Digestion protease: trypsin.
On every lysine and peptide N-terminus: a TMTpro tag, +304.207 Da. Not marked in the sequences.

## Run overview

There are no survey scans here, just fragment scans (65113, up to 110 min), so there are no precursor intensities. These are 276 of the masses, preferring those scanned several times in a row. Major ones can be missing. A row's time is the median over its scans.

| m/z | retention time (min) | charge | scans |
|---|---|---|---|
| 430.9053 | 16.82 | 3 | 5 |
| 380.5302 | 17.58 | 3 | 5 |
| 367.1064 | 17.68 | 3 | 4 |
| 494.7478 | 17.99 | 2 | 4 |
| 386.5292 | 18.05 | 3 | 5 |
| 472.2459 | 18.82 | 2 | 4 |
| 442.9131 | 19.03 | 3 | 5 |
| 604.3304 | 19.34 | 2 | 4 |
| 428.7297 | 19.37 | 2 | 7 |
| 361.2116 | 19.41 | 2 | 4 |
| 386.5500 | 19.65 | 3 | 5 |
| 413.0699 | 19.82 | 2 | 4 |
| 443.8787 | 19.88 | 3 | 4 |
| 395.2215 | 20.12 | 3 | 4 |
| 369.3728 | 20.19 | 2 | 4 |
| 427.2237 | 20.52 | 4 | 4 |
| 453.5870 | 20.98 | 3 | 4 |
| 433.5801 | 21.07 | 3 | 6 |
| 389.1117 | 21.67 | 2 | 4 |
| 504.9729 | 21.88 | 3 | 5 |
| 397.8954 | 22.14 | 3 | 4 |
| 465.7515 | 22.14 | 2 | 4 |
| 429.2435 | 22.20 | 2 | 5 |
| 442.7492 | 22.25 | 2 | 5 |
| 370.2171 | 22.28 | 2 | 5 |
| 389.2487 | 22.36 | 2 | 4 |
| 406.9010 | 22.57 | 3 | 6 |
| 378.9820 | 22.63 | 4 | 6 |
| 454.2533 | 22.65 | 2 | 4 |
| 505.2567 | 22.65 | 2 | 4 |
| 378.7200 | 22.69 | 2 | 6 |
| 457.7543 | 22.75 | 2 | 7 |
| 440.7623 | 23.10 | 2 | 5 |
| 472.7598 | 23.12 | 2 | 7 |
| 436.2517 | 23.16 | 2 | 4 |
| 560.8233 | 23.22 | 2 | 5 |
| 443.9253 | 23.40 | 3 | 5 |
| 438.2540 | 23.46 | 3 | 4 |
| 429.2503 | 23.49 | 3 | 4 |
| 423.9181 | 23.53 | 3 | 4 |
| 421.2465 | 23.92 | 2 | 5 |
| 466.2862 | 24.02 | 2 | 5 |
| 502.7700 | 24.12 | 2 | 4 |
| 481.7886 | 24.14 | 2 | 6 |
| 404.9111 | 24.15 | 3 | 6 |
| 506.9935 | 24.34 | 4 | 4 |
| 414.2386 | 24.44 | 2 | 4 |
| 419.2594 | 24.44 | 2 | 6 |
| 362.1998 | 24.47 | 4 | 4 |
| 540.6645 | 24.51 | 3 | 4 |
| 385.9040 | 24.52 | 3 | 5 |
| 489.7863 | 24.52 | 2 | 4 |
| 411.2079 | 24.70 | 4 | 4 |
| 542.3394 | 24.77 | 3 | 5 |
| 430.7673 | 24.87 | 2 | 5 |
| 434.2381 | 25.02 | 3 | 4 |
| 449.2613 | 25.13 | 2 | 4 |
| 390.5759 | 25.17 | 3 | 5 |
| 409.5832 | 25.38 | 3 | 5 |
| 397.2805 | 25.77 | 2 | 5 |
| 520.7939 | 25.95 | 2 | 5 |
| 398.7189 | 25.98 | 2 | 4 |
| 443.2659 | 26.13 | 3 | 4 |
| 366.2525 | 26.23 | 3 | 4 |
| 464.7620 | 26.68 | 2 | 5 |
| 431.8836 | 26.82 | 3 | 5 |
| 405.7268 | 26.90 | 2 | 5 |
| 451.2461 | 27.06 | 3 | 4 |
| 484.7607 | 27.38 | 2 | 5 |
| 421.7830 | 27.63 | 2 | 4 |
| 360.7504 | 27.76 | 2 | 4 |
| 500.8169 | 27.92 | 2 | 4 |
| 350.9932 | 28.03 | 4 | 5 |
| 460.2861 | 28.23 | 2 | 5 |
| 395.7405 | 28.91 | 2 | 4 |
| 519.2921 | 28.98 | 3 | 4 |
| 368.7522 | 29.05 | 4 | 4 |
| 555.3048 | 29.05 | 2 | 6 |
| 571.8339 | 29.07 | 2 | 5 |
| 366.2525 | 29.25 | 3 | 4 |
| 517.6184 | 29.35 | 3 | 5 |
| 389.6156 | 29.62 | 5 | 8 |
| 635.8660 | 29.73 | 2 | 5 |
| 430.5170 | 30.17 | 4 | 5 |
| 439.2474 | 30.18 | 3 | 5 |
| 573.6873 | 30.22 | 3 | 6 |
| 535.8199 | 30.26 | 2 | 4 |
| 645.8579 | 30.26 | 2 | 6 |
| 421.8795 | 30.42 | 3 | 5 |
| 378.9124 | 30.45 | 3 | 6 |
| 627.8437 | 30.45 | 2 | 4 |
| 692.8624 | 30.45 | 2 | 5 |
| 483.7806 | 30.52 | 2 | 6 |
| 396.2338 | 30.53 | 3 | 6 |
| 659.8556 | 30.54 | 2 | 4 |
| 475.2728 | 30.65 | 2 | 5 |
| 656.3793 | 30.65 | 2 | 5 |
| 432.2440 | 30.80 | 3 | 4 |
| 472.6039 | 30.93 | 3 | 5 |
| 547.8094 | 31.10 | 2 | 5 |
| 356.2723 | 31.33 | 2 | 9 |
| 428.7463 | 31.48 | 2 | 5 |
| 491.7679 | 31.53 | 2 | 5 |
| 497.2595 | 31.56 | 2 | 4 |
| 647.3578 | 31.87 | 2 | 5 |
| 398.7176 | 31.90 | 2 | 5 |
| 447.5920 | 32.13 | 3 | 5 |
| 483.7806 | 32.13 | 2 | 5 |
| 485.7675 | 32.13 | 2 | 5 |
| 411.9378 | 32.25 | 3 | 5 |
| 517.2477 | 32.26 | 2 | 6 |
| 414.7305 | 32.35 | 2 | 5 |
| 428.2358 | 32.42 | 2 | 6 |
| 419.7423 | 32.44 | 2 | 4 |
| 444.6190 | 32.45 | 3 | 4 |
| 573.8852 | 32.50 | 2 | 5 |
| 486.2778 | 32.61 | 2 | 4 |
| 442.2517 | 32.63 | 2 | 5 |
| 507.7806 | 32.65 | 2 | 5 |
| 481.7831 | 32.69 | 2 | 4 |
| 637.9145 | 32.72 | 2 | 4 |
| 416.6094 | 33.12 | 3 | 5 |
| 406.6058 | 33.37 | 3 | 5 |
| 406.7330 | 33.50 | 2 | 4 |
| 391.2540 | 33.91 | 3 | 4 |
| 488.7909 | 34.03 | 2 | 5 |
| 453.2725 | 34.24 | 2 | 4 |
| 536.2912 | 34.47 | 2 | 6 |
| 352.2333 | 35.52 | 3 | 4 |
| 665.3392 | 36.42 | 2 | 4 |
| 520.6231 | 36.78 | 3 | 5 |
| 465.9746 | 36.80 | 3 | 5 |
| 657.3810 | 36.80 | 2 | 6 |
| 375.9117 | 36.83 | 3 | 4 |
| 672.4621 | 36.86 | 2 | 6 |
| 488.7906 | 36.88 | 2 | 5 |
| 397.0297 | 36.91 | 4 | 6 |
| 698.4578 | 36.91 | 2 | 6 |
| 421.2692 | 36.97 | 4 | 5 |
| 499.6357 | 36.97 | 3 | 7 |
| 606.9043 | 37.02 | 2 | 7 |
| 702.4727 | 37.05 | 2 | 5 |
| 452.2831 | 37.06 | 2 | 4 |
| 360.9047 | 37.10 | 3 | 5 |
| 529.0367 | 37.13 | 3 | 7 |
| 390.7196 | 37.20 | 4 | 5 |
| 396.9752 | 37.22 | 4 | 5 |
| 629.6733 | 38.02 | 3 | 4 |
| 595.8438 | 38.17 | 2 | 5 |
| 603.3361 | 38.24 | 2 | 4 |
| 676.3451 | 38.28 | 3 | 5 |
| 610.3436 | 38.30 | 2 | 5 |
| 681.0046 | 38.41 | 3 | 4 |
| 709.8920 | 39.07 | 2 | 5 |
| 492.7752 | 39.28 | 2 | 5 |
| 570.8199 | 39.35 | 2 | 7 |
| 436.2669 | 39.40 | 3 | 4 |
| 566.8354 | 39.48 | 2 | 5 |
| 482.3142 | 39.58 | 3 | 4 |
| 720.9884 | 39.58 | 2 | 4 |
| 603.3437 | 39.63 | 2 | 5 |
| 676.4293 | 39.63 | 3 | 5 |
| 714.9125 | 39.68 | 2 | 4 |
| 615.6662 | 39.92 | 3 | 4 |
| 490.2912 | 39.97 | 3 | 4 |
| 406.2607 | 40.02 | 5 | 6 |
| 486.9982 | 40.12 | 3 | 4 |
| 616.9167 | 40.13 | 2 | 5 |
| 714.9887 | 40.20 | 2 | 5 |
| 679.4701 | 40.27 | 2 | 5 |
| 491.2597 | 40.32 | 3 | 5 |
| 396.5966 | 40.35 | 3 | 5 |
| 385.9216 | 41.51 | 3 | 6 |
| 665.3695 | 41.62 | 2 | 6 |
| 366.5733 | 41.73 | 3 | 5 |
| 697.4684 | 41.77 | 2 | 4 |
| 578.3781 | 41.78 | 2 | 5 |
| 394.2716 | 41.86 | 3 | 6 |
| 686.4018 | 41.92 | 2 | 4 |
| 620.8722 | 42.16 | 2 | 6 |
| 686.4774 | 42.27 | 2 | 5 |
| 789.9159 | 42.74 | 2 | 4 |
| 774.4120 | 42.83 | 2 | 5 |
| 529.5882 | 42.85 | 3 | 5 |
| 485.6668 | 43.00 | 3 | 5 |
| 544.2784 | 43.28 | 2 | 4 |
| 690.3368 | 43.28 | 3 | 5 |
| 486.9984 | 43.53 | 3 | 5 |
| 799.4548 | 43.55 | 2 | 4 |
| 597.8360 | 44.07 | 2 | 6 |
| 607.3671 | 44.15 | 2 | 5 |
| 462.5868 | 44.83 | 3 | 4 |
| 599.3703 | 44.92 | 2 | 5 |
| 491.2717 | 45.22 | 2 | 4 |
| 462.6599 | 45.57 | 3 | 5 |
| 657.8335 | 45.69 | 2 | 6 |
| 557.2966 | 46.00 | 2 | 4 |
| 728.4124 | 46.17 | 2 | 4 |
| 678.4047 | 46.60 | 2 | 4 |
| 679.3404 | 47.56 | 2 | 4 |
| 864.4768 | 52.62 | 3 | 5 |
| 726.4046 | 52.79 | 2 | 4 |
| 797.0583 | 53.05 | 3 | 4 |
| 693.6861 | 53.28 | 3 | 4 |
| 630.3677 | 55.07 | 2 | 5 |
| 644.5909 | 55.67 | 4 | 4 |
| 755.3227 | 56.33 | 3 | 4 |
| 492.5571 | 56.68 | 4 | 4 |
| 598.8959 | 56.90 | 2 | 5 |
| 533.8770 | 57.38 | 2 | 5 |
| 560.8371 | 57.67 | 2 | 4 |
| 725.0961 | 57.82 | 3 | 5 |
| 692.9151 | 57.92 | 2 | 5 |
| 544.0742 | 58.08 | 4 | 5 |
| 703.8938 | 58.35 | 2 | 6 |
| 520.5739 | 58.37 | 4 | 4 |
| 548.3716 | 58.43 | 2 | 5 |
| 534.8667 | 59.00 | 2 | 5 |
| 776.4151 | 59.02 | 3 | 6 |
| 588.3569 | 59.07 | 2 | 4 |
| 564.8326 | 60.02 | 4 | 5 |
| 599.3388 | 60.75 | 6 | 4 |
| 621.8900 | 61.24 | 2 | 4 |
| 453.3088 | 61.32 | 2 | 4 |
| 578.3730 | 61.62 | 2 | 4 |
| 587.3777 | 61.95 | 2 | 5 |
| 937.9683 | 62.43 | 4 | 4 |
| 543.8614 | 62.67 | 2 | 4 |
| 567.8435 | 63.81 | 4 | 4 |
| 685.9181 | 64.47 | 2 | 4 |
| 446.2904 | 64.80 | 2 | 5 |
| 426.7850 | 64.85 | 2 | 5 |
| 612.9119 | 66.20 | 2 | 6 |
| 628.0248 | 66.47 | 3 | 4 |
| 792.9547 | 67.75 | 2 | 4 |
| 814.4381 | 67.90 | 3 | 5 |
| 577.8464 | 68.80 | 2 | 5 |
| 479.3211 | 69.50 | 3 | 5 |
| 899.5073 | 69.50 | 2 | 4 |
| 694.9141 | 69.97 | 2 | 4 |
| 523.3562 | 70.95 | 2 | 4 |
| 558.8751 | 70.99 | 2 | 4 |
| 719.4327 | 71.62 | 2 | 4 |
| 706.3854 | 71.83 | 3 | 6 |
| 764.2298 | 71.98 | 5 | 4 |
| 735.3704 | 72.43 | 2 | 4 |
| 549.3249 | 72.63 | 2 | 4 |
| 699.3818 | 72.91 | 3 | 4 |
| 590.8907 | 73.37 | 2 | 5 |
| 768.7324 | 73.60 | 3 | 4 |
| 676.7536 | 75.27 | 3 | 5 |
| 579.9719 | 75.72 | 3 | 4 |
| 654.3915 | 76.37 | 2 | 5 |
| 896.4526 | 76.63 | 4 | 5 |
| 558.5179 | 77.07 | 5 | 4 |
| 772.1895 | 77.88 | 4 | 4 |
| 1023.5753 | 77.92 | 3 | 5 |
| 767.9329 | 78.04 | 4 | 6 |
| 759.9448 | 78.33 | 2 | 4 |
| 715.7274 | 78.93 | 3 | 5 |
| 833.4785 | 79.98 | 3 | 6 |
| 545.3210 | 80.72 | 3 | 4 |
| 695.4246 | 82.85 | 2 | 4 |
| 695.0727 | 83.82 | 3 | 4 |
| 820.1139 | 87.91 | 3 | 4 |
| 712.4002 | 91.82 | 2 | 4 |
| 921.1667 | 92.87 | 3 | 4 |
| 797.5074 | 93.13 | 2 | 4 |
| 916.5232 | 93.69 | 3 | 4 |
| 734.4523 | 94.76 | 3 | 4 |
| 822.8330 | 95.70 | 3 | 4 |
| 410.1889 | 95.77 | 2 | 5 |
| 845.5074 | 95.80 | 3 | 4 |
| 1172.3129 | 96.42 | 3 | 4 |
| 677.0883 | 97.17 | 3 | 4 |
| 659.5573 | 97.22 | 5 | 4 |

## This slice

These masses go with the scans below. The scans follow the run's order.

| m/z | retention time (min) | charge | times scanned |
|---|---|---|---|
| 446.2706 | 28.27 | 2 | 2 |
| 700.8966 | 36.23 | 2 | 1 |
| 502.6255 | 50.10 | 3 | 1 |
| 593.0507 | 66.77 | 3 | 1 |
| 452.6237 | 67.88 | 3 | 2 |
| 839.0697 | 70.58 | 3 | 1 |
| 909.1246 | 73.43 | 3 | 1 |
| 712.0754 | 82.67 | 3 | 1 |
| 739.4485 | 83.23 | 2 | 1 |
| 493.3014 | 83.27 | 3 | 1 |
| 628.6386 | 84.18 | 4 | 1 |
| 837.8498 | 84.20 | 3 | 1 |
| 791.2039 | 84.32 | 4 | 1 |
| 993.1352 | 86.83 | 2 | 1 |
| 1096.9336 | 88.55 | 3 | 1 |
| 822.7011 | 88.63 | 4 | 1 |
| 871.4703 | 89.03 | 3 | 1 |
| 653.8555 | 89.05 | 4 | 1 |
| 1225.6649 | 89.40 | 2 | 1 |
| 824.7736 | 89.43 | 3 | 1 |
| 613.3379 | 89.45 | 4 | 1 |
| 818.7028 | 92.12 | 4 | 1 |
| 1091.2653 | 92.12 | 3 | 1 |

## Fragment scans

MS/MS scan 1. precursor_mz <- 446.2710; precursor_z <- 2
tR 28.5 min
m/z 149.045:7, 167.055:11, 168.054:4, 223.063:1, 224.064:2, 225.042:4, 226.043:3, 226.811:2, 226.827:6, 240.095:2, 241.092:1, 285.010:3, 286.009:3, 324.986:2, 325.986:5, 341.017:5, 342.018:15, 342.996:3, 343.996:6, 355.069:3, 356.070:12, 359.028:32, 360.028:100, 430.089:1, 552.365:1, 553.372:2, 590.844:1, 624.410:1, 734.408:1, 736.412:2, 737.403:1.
ID: not identified

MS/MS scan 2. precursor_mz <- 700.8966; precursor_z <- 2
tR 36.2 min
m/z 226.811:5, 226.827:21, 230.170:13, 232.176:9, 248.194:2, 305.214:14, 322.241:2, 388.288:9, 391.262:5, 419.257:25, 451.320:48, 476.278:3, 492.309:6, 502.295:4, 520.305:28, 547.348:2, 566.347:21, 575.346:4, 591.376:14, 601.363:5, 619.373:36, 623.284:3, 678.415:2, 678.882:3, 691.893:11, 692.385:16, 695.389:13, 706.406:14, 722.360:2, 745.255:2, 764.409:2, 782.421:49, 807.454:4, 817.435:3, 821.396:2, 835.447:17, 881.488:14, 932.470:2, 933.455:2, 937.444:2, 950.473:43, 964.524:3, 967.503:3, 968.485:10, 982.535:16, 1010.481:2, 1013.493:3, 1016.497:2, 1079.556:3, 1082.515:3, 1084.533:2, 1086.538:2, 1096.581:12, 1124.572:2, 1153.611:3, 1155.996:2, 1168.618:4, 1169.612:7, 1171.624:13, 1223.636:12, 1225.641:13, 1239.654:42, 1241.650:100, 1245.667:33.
ID: NTVSEDK, probability 0.99
Identified fragments: y1 = 451.320, y2 = 566.347, y3 = 695.389, y4 = 782.421, y5 = 881.488, y6 = 982.535, b1 = 419.257, b2 = 520.305, b3 = 619.373, b4 = 706.406, b5 = 835.447, b6 = 950.473, y4-H2O = 764.409, y6-H2O = 964.524, b2-H2O = 502.295, b3-H2O = 601.363, b5-H2O = 817.435, b6-H2O = 932.470, b6-NH3 = 933.455, a1 = 391.262, a2 = 492.309, a3 = 591.376, a5 = 807.454, prec-H2O(2+) = 691.893, prec-NH3(2+) = 692.385, cleaved tag = 305.214

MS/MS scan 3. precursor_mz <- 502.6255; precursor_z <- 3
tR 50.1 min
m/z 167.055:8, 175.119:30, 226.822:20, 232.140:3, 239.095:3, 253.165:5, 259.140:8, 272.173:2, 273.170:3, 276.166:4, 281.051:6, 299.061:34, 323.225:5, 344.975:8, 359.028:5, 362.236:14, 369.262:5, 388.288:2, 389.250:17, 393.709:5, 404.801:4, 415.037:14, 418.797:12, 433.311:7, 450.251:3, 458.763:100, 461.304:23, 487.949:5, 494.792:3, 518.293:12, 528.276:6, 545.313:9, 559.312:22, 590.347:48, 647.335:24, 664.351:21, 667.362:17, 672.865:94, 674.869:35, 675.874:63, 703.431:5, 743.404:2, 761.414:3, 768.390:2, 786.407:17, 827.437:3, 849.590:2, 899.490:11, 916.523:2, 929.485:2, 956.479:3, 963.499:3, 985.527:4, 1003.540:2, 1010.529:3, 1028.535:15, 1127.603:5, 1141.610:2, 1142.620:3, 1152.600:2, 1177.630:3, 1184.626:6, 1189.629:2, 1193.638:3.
ID: GVEIREELTR, probability 0.99
Identified fragments: y1 = 175.119, y2 = 276.166, y3 = 389.250, y4 = 518.293, y5 = 647.335, y7 = 916.523, y7(2+) = 458.763, b1 = 362.236, b2 = 461.304, b3 = 590.347, b4 = 703.431, b6(2+) = 494.792, b7(2+) = 559.312, y2-NH3 = 259.140, y6-NH3 = 786.407, y6-NH3(2+) = 393.709, y7-NH3 = 899.490, y7-NH3(2+) = 450.251, y8-NH3 = 1028.535, y9-NH3 = 1127.603, a2 = 433.311, internal EIRE = 528.276

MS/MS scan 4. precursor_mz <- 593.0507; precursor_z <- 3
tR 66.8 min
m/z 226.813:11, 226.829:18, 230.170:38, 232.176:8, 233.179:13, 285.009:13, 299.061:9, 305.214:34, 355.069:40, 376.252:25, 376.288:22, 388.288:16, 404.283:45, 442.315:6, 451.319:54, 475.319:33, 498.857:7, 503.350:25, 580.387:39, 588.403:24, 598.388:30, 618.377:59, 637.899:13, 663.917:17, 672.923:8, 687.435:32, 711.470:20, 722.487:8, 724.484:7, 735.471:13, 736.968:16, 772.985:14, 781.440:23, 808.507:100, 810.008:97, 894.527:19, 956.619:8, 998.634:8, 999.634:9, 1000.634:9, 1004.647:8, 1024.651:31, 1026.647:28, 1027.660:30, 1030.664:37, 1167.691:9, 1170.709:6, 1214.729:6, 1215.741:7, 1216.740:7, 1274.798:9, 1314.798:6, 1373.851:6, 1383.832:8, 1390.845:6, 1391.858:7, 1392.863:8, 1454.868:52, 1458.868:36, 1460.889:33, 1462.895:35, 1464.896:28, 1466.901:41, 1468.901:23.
ID: VVDYLKK, probability 0.99
Identified fragments: y1 = 451.319, y2(2+) = 442.315, y3(2+) = 498.857, y4(2+) = 580.387, y5 = 1274.798, y5(2+) = 637.899, y6 = 1373.851, y6(2+) = 687.435, b1 = 404.283, b2 = 503.350, b3 = 618.377, b4 = 781.440, b5 = 894.527, b6(2+) = 663.917, a1 = 376.288, cleaved tag = 305.214

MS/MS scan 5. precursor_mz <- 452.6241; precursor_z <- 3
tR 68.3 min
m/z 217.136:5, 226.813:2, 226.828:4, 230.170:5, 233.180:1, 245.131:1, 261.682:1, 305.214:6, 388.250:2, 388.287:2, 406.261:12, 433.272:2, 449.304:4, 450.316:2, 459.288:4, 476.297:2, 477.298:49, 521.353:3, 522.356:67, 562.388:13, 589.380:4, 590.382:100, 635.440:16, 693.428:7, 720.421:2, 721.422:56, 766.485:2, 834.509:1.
ID: TALMLAK, probability 0.99
Identified fragments: y2 = 522.356, y2(2+) = 261.682, y3 = 635.440, y4 = 766.485, b1 = 406.261, b2 = 477.298, b3 = 590.382, b4 = 721.422, b5 = 834.509, b2-H2O = 459.288, a2 = 449.304, a3 = 562.388, a4 = 693.428, internal LM-CO = 217.136, internal LM = 245.131, cleaved tag = 305.214

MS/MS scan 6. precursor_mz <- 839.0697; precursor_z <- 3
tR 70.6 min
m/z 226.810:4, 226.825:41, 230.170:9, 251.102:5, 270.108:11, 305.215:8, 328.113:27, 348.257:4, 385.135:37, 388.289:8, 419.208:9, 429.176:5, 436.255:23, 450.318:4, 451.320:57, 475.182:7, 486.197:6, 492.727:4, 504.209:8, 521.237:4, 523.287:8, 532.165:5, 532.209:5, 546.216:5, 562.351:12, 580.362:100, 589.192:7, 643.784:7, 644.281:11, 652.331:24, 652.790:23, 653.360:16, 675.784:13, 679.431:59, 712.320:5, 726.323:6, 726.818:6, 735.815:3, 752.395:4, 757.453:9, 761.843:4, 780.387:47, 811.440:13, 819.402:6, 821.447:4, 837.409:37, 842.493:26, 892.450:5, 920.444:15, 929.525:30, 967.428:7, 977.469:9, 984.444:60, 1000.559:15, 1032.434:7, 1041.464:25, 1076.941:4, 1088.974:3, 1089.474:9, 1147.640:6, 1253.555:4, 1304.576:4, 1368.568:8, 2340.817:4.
ID: MSEQGM[Oxidation]GPDDFASYVEK, probability 0.99
Identified fragments: y1 = 451.320, y2 = 580.362, y3 = 679.431, y4 = 842.493, y5 = 929.525, y6 = 1000.559, y7 = 1147.640, b1 = 436.255, b2 = 523.287, b3 = 652.331, b4 = 780.387, b5 = 837.409, b6 = 984.444, b7 = 1041.464, b9 = 1253.555, b10 = 1368.568, y2-H2O = 562.351, b5-H2O = 819.402, b6-CH4SO = 920.444, b7-CH4SO = 977.469, b10-CH4SO = 1304.576, a4 = 752.395, internal SY = 251.102, internal GPD = 270.108, internal PDD = 328.113, internal GPDD = 385.135, internal PDDF = 475.182, internal PDDFA = 546.216, cleaved tag = 305.215

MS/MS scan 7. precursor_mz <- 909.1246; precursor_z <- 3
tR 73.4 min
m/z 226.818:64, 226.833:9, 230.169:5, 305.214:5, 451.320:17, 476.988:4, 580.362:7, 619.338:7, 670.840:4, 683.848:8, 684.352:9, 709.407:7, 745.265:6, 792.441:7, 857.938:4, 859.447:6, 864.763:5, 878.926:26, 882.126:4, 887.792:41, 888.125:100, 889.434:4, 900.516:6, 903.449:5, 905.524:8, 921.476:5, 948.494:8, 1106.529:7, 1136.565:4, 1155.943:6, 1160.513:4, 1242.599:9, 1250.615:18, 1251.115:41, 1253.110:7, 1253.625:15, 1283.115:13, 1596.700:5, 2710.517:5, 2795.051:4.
ID: GQETLDRFDFQDLM[Oxidation]EEK, probability 0.90
Identified fragments: y1 = 451.320, y2 = 580.362, y3 = 709.407, y11(2+) = 889.434, b3 = 619.338, b6 = 948.494, b9(2+) = 683.848, b12(2+) = 878.926, y4-CH4SO = 792.441, y5-CH4SO = 905.524, prec-CH4SO(3+) = 887.792, prec-NH3(3+) = 903.449, cleaved tag = 305.214, b9(2+) isotope = 684.352, prec-CH4SO(3+) isotope = 888.125

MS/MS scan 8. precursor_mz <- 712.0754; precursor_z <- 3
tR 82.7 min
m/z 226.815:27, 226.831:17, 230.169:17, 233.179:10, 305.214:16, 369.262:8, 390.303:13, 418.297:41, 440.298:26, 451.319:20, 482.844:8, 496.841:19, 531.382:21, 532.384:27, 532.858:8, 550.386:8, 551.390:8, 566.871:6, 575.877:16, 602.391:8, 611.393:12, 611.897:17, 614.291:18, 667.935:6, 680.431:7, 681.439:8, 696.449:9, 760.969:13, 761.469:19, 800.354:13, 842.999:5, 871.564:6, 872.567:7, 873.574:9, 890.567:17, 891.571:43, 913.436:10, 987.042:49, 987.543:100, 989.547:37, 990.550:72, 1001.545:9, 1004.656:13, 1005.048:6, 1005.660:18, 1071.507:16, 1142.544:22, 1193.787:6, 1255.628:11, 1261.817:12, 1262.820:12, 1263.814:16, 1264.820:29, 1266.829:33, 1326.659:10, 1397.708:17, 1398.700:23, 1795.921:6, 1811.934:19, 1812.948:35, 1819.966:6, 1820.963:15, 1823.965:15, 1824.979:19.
ID: KAALASALGEYFER, probability 0.99
Identified fragments: y4 = 614.291, y6 = 800.354, y7 = 913.436, y9 = 1071.507, y10 = 1142.544, y11 = 1255.628, y12 = 1326.659, y13 = 1397.708, b1(2+) = 369.262, b3(2+) = 440.298, b4(2+) = 496.841, b6(2+) = 575.877, b7(2+) = 611.393, b8(2+) = 667.935, b9(2+) = 696.449, b10(2+) = 760.969, b6-H2O(2+) = 566.871, b7-H2O(2+) = 602.391, cleaved tag = 305.214, b7(2+) isotope = 611.897, b10(2+) isotope = 761.469, y13 isotope = 1398.700

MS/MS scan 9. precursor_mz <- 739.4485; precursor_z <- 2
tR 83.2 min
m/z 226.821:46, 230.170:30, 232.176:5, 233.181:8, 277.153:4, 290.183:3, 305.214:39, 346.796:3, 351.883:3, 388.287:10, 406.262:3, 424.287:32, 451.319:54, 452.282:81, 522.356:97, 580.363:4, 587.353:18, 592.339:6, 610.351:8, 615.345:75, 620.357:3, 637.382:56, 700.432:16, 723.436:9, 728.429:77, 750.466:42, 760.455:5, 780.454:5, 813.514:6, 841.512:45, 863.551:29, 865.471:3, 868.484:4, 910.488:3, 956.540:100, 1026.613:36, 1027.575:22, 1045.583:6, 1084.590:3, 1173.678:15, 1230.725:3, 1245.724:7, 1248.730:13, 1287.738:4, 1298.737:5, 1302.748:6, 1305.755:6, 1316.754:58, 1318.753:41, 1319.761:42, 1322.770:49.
ID: FYLLDAK, probability 0.60; else FYLIDAK, probability 0.35
Identified fragments under the best match: y1 = 451.319, y2 = 522.356, y3 = 637.382, y4 = 750.466, y5 = 863.551, y6 = 1026.613, b1 = 452.282, b2 = 615.345, b3 = 728.429, b4 = 841.512, b5 = 956.540, b6 = 1027.575, y3-NH3 = 620.357, a1 = 424.287, a2 = 587.353, a3 = 700.432, a4 = 813.514, internal YL = 277.153, cleaved tag = 305.214

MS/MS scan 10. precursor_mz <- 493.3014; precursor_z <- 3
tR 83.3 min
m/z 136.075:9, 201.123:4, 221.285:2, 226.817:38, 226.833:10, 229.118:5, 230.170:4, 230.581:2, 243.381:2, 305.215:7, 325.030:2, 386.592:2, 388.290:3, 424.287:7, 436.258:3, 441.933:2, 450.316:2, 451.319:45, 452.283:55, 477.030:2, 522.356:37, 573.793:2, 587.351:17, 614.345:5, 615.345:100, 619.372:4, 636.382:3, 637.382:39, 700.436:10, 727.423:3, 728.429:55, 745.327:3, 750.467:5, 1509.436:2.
ID: FYLLDAK, probability 0.60; else FYLIDAK, probability 0.35
Identified fragments under the best match: y1 = 451.319, y2 = 522.356, y3 = 637.382, y4 = 750.467, b1 = 452.283, b2 = 615.345, b3 = 728.429, y3-H2O = 619.372, a1 = 424.287, a2 = 587.351, a3 = 700.436, internal LD-CO = 201.123, internal LD = 229.118, immonium Y = 136.075, cleaved tag = 305.215

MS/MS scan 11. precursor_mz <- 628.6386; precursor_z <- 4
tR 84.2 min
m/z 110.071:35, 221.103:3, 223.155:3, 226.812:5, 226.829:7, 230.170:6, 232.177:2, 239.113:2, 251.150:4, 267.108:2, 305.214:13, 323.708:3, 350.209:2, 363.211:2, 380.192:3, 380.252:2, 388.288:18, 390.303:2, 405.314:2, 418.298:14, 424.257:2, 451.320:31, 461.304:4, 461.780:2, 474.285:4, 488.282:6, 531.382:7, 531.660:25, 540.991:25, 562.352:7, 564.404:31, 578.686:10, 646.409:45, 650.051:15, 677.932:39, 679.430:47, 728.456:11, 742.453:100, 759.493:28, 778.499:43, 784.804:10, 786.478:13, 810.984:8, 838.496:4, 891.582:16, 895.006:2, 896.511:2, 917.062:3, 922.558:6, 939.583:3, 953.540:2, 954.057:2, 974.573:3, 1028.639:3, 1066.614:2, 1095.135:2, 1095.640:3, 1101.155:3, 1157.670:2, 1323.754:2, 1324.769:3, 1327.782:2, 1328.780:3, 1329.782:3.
ID: LIDLYKEHLVDLK, probability 0.99
Identified fragments: y1 = 451.320, y2 = 564.404, y3 = 679.430, y4 = 778.499, y5 = 891.582, y6 = 1028.639, b1 = 418.298, b2 = 531.382, b3 = 646.409, b4 = 759.493, b5 = 922.558, b6(2+) = 677.932, b7(2+) = 742.453, b8(2+) = 810.984, b8(3+) = 540.991, b9(3+) = 578.686, b10(2+) = 917.062, b11(2+) = 974.573, b11(3+) = 650.051, a1 = 390.303, internal HL-CO = 223.155, internal EH-CO = 239.113, internal HL = 251.150, internal EH = 267.108, internal EHL = 380.192, internal KE = 562.352, internal LYKE = 838.496, immonium H = 110.071, cleaved tag = 305.214

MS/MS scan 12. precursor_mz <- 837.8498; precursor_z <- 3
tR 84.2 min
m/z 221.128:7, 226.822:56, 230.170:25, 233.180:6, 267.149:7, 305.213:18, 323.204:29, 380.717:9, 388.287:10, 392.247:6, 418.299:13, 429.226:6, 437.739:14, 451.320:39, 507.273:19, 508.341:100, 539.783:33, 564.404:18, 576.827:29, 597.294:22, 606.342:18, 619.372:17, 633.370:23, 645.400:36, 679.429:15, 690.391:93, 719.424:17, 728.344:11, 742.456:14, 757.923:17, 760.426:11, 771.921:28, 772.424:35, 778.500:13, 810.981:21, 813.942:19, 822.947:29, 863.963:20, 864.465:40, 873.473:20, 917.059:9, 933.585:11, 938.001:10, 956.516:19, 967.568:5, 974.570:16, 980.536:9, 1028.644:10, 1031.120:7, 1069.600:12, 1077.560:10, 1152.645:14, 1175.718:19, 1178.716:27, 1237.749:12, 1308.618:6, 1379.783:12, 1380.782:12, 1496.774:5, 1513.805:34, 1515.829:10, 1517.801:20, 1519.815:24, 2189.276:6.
Same neutral mass as scan 11, in a different charge state and at about the same time. Shared peaks include scan 11's b8(2+), b10(2+), b11(2+), y1, y2, y3, y4 and y6.
ID: LIDLYKEHLVDLK, probability 0.90
Identified fragments: y1 = 451.320, y2 = 564.404, y3 = 679.429, y4 = 778.500, y6 = 1028.644, b1 = 418.299, b7(2+) = 742.456, b8(2+) = 810.981, b10(2+) = 917.059, b11(2+) = 974.570, b12(2+) = 1031.120, cleaved tag = 305.213
Probably co-isolated: FRPYVGAGINYTTFFDNGFNDHGK [z=4] - y2 = 508.341, y3 = 645.400, y4 = 760.426, b5 = 967.568, b8 = 1152.645, b10 = 1379.783

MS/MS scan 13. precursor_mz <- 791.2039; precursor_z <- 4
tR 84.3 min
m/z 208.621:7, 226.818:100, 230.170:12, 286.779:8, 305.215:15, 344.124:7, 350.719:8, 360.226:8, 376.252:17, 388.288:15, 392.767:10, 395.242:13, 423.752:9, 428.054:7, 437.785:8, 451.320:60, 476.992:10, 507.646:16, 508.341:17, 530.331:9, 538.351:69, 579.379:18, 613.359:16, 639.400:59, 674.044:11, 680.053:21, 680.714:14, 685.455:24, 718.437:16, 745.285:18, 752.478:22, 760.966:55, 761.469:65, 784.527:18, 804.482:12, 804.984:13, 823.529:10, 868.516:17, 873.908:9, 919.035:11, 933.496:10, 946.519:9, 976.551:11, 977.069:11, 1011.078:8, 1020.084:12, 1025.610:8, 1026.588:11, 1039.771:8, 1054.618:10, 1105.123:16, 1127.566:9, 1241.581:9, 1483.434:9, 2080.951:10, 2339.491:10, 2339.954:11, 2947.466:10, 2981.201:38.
ID: AVATAAGELKSQTNSVAMAITSK, probability 0.99
Identified fragments: y1 = 451.320, y2 = 538.351, y3 = 639.400, y4 = 752.478, y5 = 823.529, y7 = 1025.610, b1 = 376.252, b5 = 718.437, b10(2+) = 760.966, b11(2+) = 804.482, b12(2+) = 868.516, b13(2+) = 919.035, cleaved tag = 305.215, b10(2+) isotope = 761.469, b11(2+) isotope = 804.984

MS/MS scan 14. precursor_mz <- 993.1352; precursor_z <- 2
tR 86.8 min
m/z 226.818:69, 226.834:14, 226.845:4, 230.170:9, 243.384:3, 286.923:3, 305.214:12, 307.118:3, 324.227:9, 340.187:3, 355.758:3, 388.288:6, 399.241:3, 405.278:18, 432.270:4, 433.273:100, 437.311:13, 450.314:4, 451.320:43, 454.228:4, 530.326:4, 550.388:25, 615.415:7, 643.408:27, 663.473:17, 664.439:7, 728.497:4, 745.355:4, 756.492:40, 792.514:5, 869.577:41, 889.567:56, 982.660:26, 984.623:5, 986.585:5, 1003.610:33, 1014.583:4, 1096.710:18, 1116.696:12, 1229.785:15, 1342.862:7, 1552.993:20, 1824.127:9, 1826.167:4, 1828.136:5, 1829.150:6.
ID: QPLILINPEIVK, probability 0.99
Identified fragments: y1 = 451.320, y2 = 550.388, y3 = 663.473, y4 = 792.514, y5 = 889.567, y6 = 1003.610, y7 = 1116.696, y8 = 1229.785, y9 = 1342.862, y11 = 1552.993, b1 = 433.273, b2 = 530.326, b3 = 643.408, b4 = 756.492, b5 = 869.577, b6 = 982.660, b7 = 1096.710, y6-NH3 = 986.585, a1 = 405.278, a3 = 615.415, a4 = 728.497, prec-NH3(2+) = 984.623, internal PLI = 324.227, internal PEI = 340.187, internal PLIL = 437.311, internal INPE = 454.228, internal PLILIN = 664.439, cleaved tag = 305.214

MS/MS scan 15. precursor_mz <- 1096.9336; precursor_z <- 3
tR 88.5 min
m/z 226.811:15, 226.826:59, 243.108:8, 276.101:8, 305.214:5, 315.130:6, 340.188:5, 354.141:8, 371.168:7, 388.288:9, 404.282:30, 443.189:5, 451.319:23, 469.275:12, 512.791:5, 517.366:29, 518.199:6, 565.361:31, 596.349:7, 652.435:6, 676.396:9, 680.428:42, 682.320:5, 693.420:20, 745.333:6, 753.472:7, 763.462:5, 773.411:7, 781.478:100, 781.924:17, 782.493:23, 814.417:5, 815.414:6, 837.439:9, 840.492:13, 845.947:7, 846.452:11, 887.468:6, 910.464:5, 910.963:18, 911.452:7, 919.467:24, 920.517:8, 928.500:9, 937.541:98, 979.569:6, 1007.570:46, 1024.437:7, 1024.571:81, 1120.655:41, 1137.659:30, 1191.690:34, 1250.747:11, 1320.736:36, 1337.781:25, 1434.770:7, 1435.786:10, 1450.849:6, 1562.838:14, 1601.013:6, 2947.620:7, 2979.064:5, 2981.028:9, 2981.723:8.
ID: VLYTPEIAENQQM[Oxidation]ISLLSPFQNK picked at isotope +1, probability 0.99
Identified fragments: y1 = 451.319, y2 = 565.361, y3 = 693.420, y4 = 840.492, y5 = 937.541, y5(2+) = 469.275, y6 = 1024.571, y6(2+) = 512.791, y7 = 1137.659, y8 = 1250.747, y9 = 1337.781, y10 = 1450.849, b1 = 404.282, b2 = 517.366, b3 = 680.428, b4 = 781.478, b6 = 1007.570, b7 = 1120.655, b8 = 1191.690, b9 = 1320.736, b10 = 1434.770, b11 = 1562.838, y3-NH3 = 676.396, y5-NH3 = 920.517, b4-H2O = 763.462, a3 = 652.435, internal NQ = 243.108, internal QM[Oxidation] = 276.101, internal AEN = 315.130, internal PEI = 340.188, internal NQQ = 371.168, internal AENQ = 443.189, internal NQQM[Oxidation] = 518.199, cleaved tag = 305.214

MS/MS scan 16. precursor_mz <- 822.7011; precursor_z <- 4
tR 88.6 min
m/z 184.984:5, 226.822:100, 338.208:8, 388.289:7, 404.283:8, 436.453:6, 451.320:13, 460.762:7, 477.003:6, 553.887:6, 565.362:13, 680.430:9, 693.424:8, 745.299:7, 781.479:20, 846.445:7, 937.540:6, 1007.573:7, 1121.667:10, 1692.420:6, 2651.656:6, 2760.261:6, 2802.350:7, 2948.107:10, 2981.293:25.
ID: VLYTPEIAENQQM[Oxidation]ISLLSPFQNK, probability 0.90
Identified fragments: y1 = 451.320, y2 = 565.362, y3 = 693.424, y5 = 937.540, b1 = 404.283, b3 = 680.430, b4 = 781.479, b6 = 1007.573, y5-NH3(2+) = 460.762

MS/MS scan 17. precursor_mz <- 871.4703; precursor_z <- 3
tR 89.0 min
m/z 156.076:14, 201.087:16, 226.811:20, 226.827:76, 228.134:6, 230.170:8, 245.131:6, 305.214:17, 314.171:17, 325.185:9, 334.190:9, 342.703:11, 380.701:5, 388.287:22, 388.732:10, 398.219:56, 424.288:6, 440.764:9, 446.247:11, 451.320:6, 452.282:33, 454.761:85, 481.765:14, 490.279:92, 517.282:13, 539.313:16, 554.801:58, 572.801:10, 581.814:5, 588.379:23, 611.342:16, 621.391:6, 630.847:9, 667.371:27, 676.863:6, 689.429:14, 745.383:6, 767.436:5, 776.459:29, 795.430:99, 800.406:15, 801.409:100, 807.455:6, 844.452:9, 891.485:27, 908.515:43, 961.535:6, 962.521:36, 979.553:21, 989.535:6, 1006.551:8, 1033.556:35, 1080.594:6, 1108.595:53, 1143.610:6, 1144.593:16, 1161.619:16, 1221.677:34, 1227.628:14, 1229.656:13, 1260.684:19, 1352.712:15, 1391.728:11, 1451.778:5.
ID: FSQQIAELMVQAADSTKH, probability 0.99
Identified fragments: y1 = 156.076, y2 = 588.379, y3 = 689.429, y4 = 776.459, y4(2+) = 388.732, y5 = 891.485, y5(2+) = 446.247, y6 = 962.521, y6(2+) = 481.765, y7 = 1033.556, y7(2+) = 517.282, y8 = 1161.619, y9 = 1260.684, y9(2+) = 630.847, y10 = 1391.728, b1 = 452.282, b2 = 539.313, b3 = 667.371, b4 = 795.430, b5 = 908.515, b6 = 979.553, b7 = 1108.595, b8 = 1221.677, b9 = 1352.712, b10 = 1451.778, y8-H2O = 1143.610, y8-NH3 = 1144.593, y8-NH3(2+) = 572.801, b6-H2O = 961.535, a1 = 424.288, a4 = 767.436, a7 = 1080.594, internal AE = 201.087, internal VQ = 228.134, internal LM = 245.131, internal IAE = 314.171, internal STK = 621.391, cleaved tag = 305.214

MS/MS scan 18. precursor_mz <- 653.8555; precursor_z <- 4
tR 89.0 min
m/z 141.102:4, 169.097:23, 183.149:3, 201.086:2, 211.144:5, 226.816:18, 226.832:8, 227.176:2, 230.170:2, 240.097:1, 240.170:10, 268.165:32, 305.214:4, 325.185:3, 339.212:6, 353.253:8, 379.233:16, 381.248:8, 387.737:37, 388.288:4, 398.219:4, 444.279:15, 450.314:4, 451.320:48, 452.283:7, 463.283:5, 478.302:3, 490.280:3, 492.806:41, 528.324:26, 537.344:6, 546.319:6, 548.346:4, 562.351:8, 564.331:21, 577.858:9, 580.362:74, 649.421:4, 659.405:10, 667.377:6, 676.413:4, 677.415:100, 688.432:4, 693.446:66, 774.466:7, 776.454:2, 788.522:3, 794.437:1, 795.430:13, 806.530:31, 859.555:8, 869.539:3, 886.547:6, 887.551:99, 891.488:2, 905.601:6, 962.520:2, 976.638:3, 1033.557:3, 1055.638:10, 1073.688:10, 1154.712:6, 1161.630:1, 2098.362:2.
The same neutral mass as scan 17, at another charge and at about the same time. Shared peaks include scan 17's b1, b3, b4, y4, y5, y6, y7 and y8.
ID: FSQQIAELMVQAADSTKH, probability 0.90
Identified fragments: y4 = 776.454, y5 = 891.488, y6 = 962.520, y7 = 1033.557, y8 = 1161.630, b1 = 452.283, b3 = 667.377, b4 = 795.430, cleaved tag = 305.214
Probably co-isolated: SATLPLPAVILEK [z=3] - y1 = 451.320, b2 = 463.283, b3 = 564.331, y2 = 580.362, b4 = 677.415, y3 = 693.446, b5 = 774.466, y4 = 806.530, b6 = 887.551, y5 = 905.601, y6 = 976.638, b8 = 1055.638, y7 = 1073.688, b9 = 1154.712

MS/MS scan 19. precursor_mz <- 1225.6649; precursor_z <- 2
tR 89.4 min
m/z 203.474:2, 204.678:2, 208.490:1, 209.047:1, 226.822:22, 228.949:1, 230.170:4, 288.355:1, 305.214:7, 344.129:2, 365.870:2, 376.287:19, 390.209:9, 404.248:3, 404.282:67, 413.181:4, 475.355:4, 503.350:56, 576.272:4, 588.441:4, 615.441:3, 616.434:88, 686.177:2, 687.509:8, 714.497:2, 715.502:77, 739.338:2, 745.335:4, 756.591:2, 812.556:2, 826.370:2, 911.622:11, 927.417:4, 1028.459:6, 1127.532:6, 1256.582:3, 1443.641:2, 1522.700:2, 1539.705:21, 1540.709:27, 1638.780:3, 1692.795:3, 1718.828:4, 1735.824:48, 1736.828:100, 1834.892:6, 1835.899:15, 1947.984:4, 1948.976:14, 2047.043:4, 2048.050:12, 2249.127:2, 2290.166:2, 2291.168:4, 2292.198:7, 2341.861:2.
ID: VVLVPVPWEVTTSYGEGASR, probability 0.99
Identified fragments: y4 = 390.209, y6 = 576.272, y7 = 739.338, y8 = 826.370, y9 = 927.417, y10 = 1028.459, y11 = 1127.532, y12 = 1256.582, y14 = 1539.705, y15 = 1638.780, y16 = 1735.824, y17 = 1834.892, y18 = 1947.984, y19 = 2047.043, b1 = 404.282, b2 = 503.350, b3 = 616.434, b4 = 715.502, b5 = 812.556, b6 = 911.622, a1 = 376.287, a2 = 475.355, a3 = 588.441, a4 = 687.509, internal PWE = 413.181, cleaved tag = 305.214, y14 isotope = 1540.709

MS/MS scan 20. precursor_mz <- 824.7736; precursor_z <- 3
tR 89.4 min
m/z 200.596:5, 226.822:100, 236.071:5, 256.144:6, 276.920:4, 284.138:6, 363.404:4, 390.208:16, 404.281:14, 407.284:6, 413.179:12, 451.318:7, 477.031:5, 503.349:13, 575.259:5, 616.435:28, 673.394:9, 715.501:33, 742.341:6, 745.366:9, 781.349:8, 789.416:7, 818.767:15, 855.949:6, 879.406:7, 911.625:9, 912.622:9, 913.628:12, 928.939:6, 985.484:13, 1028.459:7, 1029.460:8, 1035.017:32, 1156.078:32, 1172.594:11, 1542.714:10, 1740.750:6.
ID: VVLVPVPWEVTTSYGEGASR with a sodium ion in place of a proton (+21.982 Da) (unlocalised), probability 0.40
Identified fragments: y4 = 390.208, y10 = 1028.459, y14(2+) = 781.349, y16(2+) = 879.406, y17(2+) = 928.939, y18(2+) = 985.484, y19(2+) = 1035.017, b1 = 404.281, b2 = 503.349, b3 = 616.435, b4 = 715.501, b6 = 911.625, prec-H2O(3+) = 818.767, internal PW-CO = 256.144, internal PW = 284.138, b6 isotope = 912.622, y10 isotope = 1029.460

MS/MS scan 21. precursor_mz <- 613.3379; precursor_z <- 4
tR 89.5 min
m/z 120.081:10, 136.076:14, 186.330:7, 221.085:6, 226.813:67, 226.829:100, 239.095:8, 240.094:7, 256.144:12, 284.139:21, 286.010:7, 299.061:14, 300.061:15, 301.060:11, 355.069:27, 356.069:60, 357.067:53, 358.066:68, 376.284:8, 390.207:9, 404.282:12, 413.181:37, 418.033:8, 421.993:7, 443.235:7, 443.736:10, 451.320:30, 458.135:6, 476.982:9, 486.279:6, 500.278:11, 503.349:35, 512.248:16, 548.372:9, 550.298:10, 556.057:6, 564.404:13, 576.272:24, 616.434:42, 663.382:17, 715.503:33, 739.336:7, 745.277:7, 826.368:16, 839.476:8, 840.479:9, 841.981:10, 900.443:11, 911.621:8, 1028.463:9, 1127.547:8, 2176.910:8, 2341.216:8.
The same neutral mass as scan 19, at another charge and at about the same time. The peaks in common include that scan's b3, b4, b6, y4, y6, y7, y8 and y10.
ID: VVLVPVPWEVTTSYGEGASR, probability 0.99
Identified fragments: y4 = 390.207, y6 = 576.272, y7 = 739.336, y8 = 826.368, y10 = 1028.463, b1 = 404.282, b2 = 503.349, b3 = 616.434, b4 = 715.503, b6 = 911.621, a1 = 376.284, internal PWE = 413.181, internal VPWE = 512.248, immonium Y = 136.076

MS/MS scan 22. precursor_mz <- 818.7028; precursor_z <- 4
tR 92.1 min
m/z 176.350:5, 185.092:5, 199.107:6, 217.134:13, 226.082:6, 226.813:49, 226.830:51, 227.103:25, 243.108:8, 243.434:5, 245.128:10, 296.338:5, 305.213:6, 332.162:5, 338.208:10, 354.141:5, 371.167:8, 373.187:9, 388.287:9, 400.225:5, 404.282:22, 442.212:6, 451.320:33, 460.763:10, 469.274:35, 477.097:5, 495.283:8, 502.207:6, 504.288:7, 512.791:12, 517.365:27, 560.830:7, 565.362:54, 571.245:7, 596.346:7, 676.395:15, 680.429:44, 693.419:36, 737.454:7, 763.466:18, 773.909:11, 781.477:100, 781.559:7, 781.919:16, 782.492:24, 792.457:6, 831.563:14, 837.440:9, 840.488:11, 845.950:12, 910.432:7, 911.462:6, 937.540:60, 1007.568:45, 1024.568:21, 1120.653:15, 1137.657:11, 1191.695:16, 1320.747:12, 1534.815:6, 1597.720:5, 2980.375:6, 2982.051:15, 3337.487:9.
Against scan 16, the neutral mass is about 15.99 Da lighter. Shared peaks include that scan's b1, b3, b4, b6, y1, y2, y3 and y5.
ID: VLYTPEIAENQQMISLLSPFQNK, probability 0.99
Identified fragments: y1 = 451.320, y2 = 565.362, y3 = 693.419, y4 = 840.488, y5 = 937.540, y5(2+) = 469.274, y6 = 1024.568, y6(2+) = 512.791, y7 = 1137.657, b1 = 404.282, b2 = 517.365, b3 = 680.429, b4 = 781.477, b6 = 1007.568, b7 = 1120.653, b8 = 1191.695, y3-NH3 = 676.395, y5-NH3(2+) = 460.763, b4-H2O = 763.466, internal SP = 185.092, internal TP = 199.107, internal PF-CO = 217.134, internal PE = 227.103, internal NQ = 243.108, internal PF = 245.128, internal MIS = 332.162, internal NQQ = 371.167, internal QMI = 373.187, internal NQQM = 502.207, cleaved tag = 305.213

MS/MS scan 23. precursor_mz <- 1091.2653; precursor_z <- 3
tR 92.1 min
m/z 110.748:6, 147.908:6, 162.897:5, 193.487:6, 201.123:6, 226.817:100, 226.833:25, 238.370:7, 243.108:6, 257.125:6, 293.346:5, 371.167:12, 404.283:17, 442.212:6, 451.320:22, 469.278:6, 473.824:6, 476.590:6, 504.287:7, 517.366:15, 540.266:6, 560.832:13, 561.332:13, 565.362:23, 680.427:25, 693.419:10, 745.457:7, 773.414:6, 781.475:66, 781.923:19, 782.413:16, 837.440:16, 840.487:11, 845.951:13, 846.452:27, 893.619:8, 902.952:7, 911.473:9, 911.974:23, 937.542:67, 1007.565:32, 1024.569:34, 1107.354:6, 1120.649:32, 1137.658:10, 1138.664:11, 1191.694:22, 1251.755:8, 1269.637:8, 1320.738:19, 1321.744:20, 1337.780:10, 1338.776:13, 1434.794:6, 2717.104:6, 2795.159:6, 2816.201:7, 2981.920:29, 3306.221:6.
The same neutral mass as scan 22, at another charge and at about the same time. Recurring here: that scan's y1, y2, y3, y4, y5, y5(2+), y6 and y7.
ID: VLYTPEIAENQQMISLLSPFQNK, probability 0.99
Identified fragments: y1 = 451.320, y2 = 565.362, y3 = 693.419, y4 = 840.487, y5 = 937.542, y5(2+) = 469.278, y6 = 1024.569, y7 = 1137.658, y9 = 1337.780, b1 = 404.283, b2 = 517.366, b3 = 680.427, b4 = 781.475, b6 = 1007.565, b7 = 1120.649, b8 = 1191.694, b9 = 1320.738, b10 = 1434.794, internal IS = 201.123, internal NQ = 243.108, internal QQ = 257.125, internal NQQ = 371.167, internal PEIAE = 540.266, y7 isotope = 1138.664, b9 isotope = 1321.744, y9 isotope = 1338.776

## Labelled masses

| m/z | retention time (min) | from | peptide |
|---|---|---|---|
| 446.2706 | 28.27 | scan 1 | not assigned |
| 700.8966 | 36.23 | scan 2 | NTVSEDK |
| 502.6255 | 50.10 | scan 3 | GVEIREELTR |
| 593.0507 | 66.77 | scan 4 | VVDYLKK |
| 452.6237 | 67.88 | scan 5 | TALMLAK |
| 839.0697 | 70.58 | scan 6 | MSEQGM[Oxidation]GPDDFASYVEK |
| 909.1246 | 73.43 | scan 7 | GQETLDRFDFQDLM[Oxidation]EEK |
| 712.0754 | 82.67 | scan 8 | KAALASALGEYFER |
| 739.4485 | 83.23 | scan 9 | FYLLDAK (I or L uncertain) |
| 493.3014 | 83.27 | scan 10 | FYLLDAK (I or L uncertain) |
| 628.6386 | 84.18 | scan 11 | LIDLYKEHLVDLK |
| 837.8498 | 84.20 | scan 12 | LIDLYKEHLVDLK |
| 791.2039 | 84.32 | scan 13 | AVATAAGELKSQTNSVAMAITSK |
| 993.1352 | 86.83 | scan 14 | QPLILINPEIVK |
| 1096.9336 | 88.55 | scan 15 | VLYTPEIAENQQM[Oxidation]ISLLSPFQNK picked at isotope +1 |
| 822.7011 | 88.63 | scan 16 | VLYTPEIAENQQM[Oxidation]ISLLSPFQNK |
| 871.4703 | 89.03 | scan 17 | FSQQIAELMVQAADSTKH |
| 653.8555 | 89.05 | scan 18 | FSQQIAELMVQAADSTKH |
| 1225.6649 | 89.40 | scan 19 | VVLVPVPWEVTTSYGEGASR |
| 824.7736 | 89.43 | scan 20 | VVLVPVPWEVTTSYGEGASR plus a sodium ion in place of a proton (+21.982 Da), site not determined (only a guess) |
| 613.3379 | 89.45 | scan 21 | VVLVPVPWEVTTSYGEGASR |
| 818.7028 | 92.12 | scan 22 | VLYTPEIAENQQMISLLSPFQNK |
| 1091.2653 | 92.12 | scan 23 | VLYTPEIAENQQMISLLSPFQNK |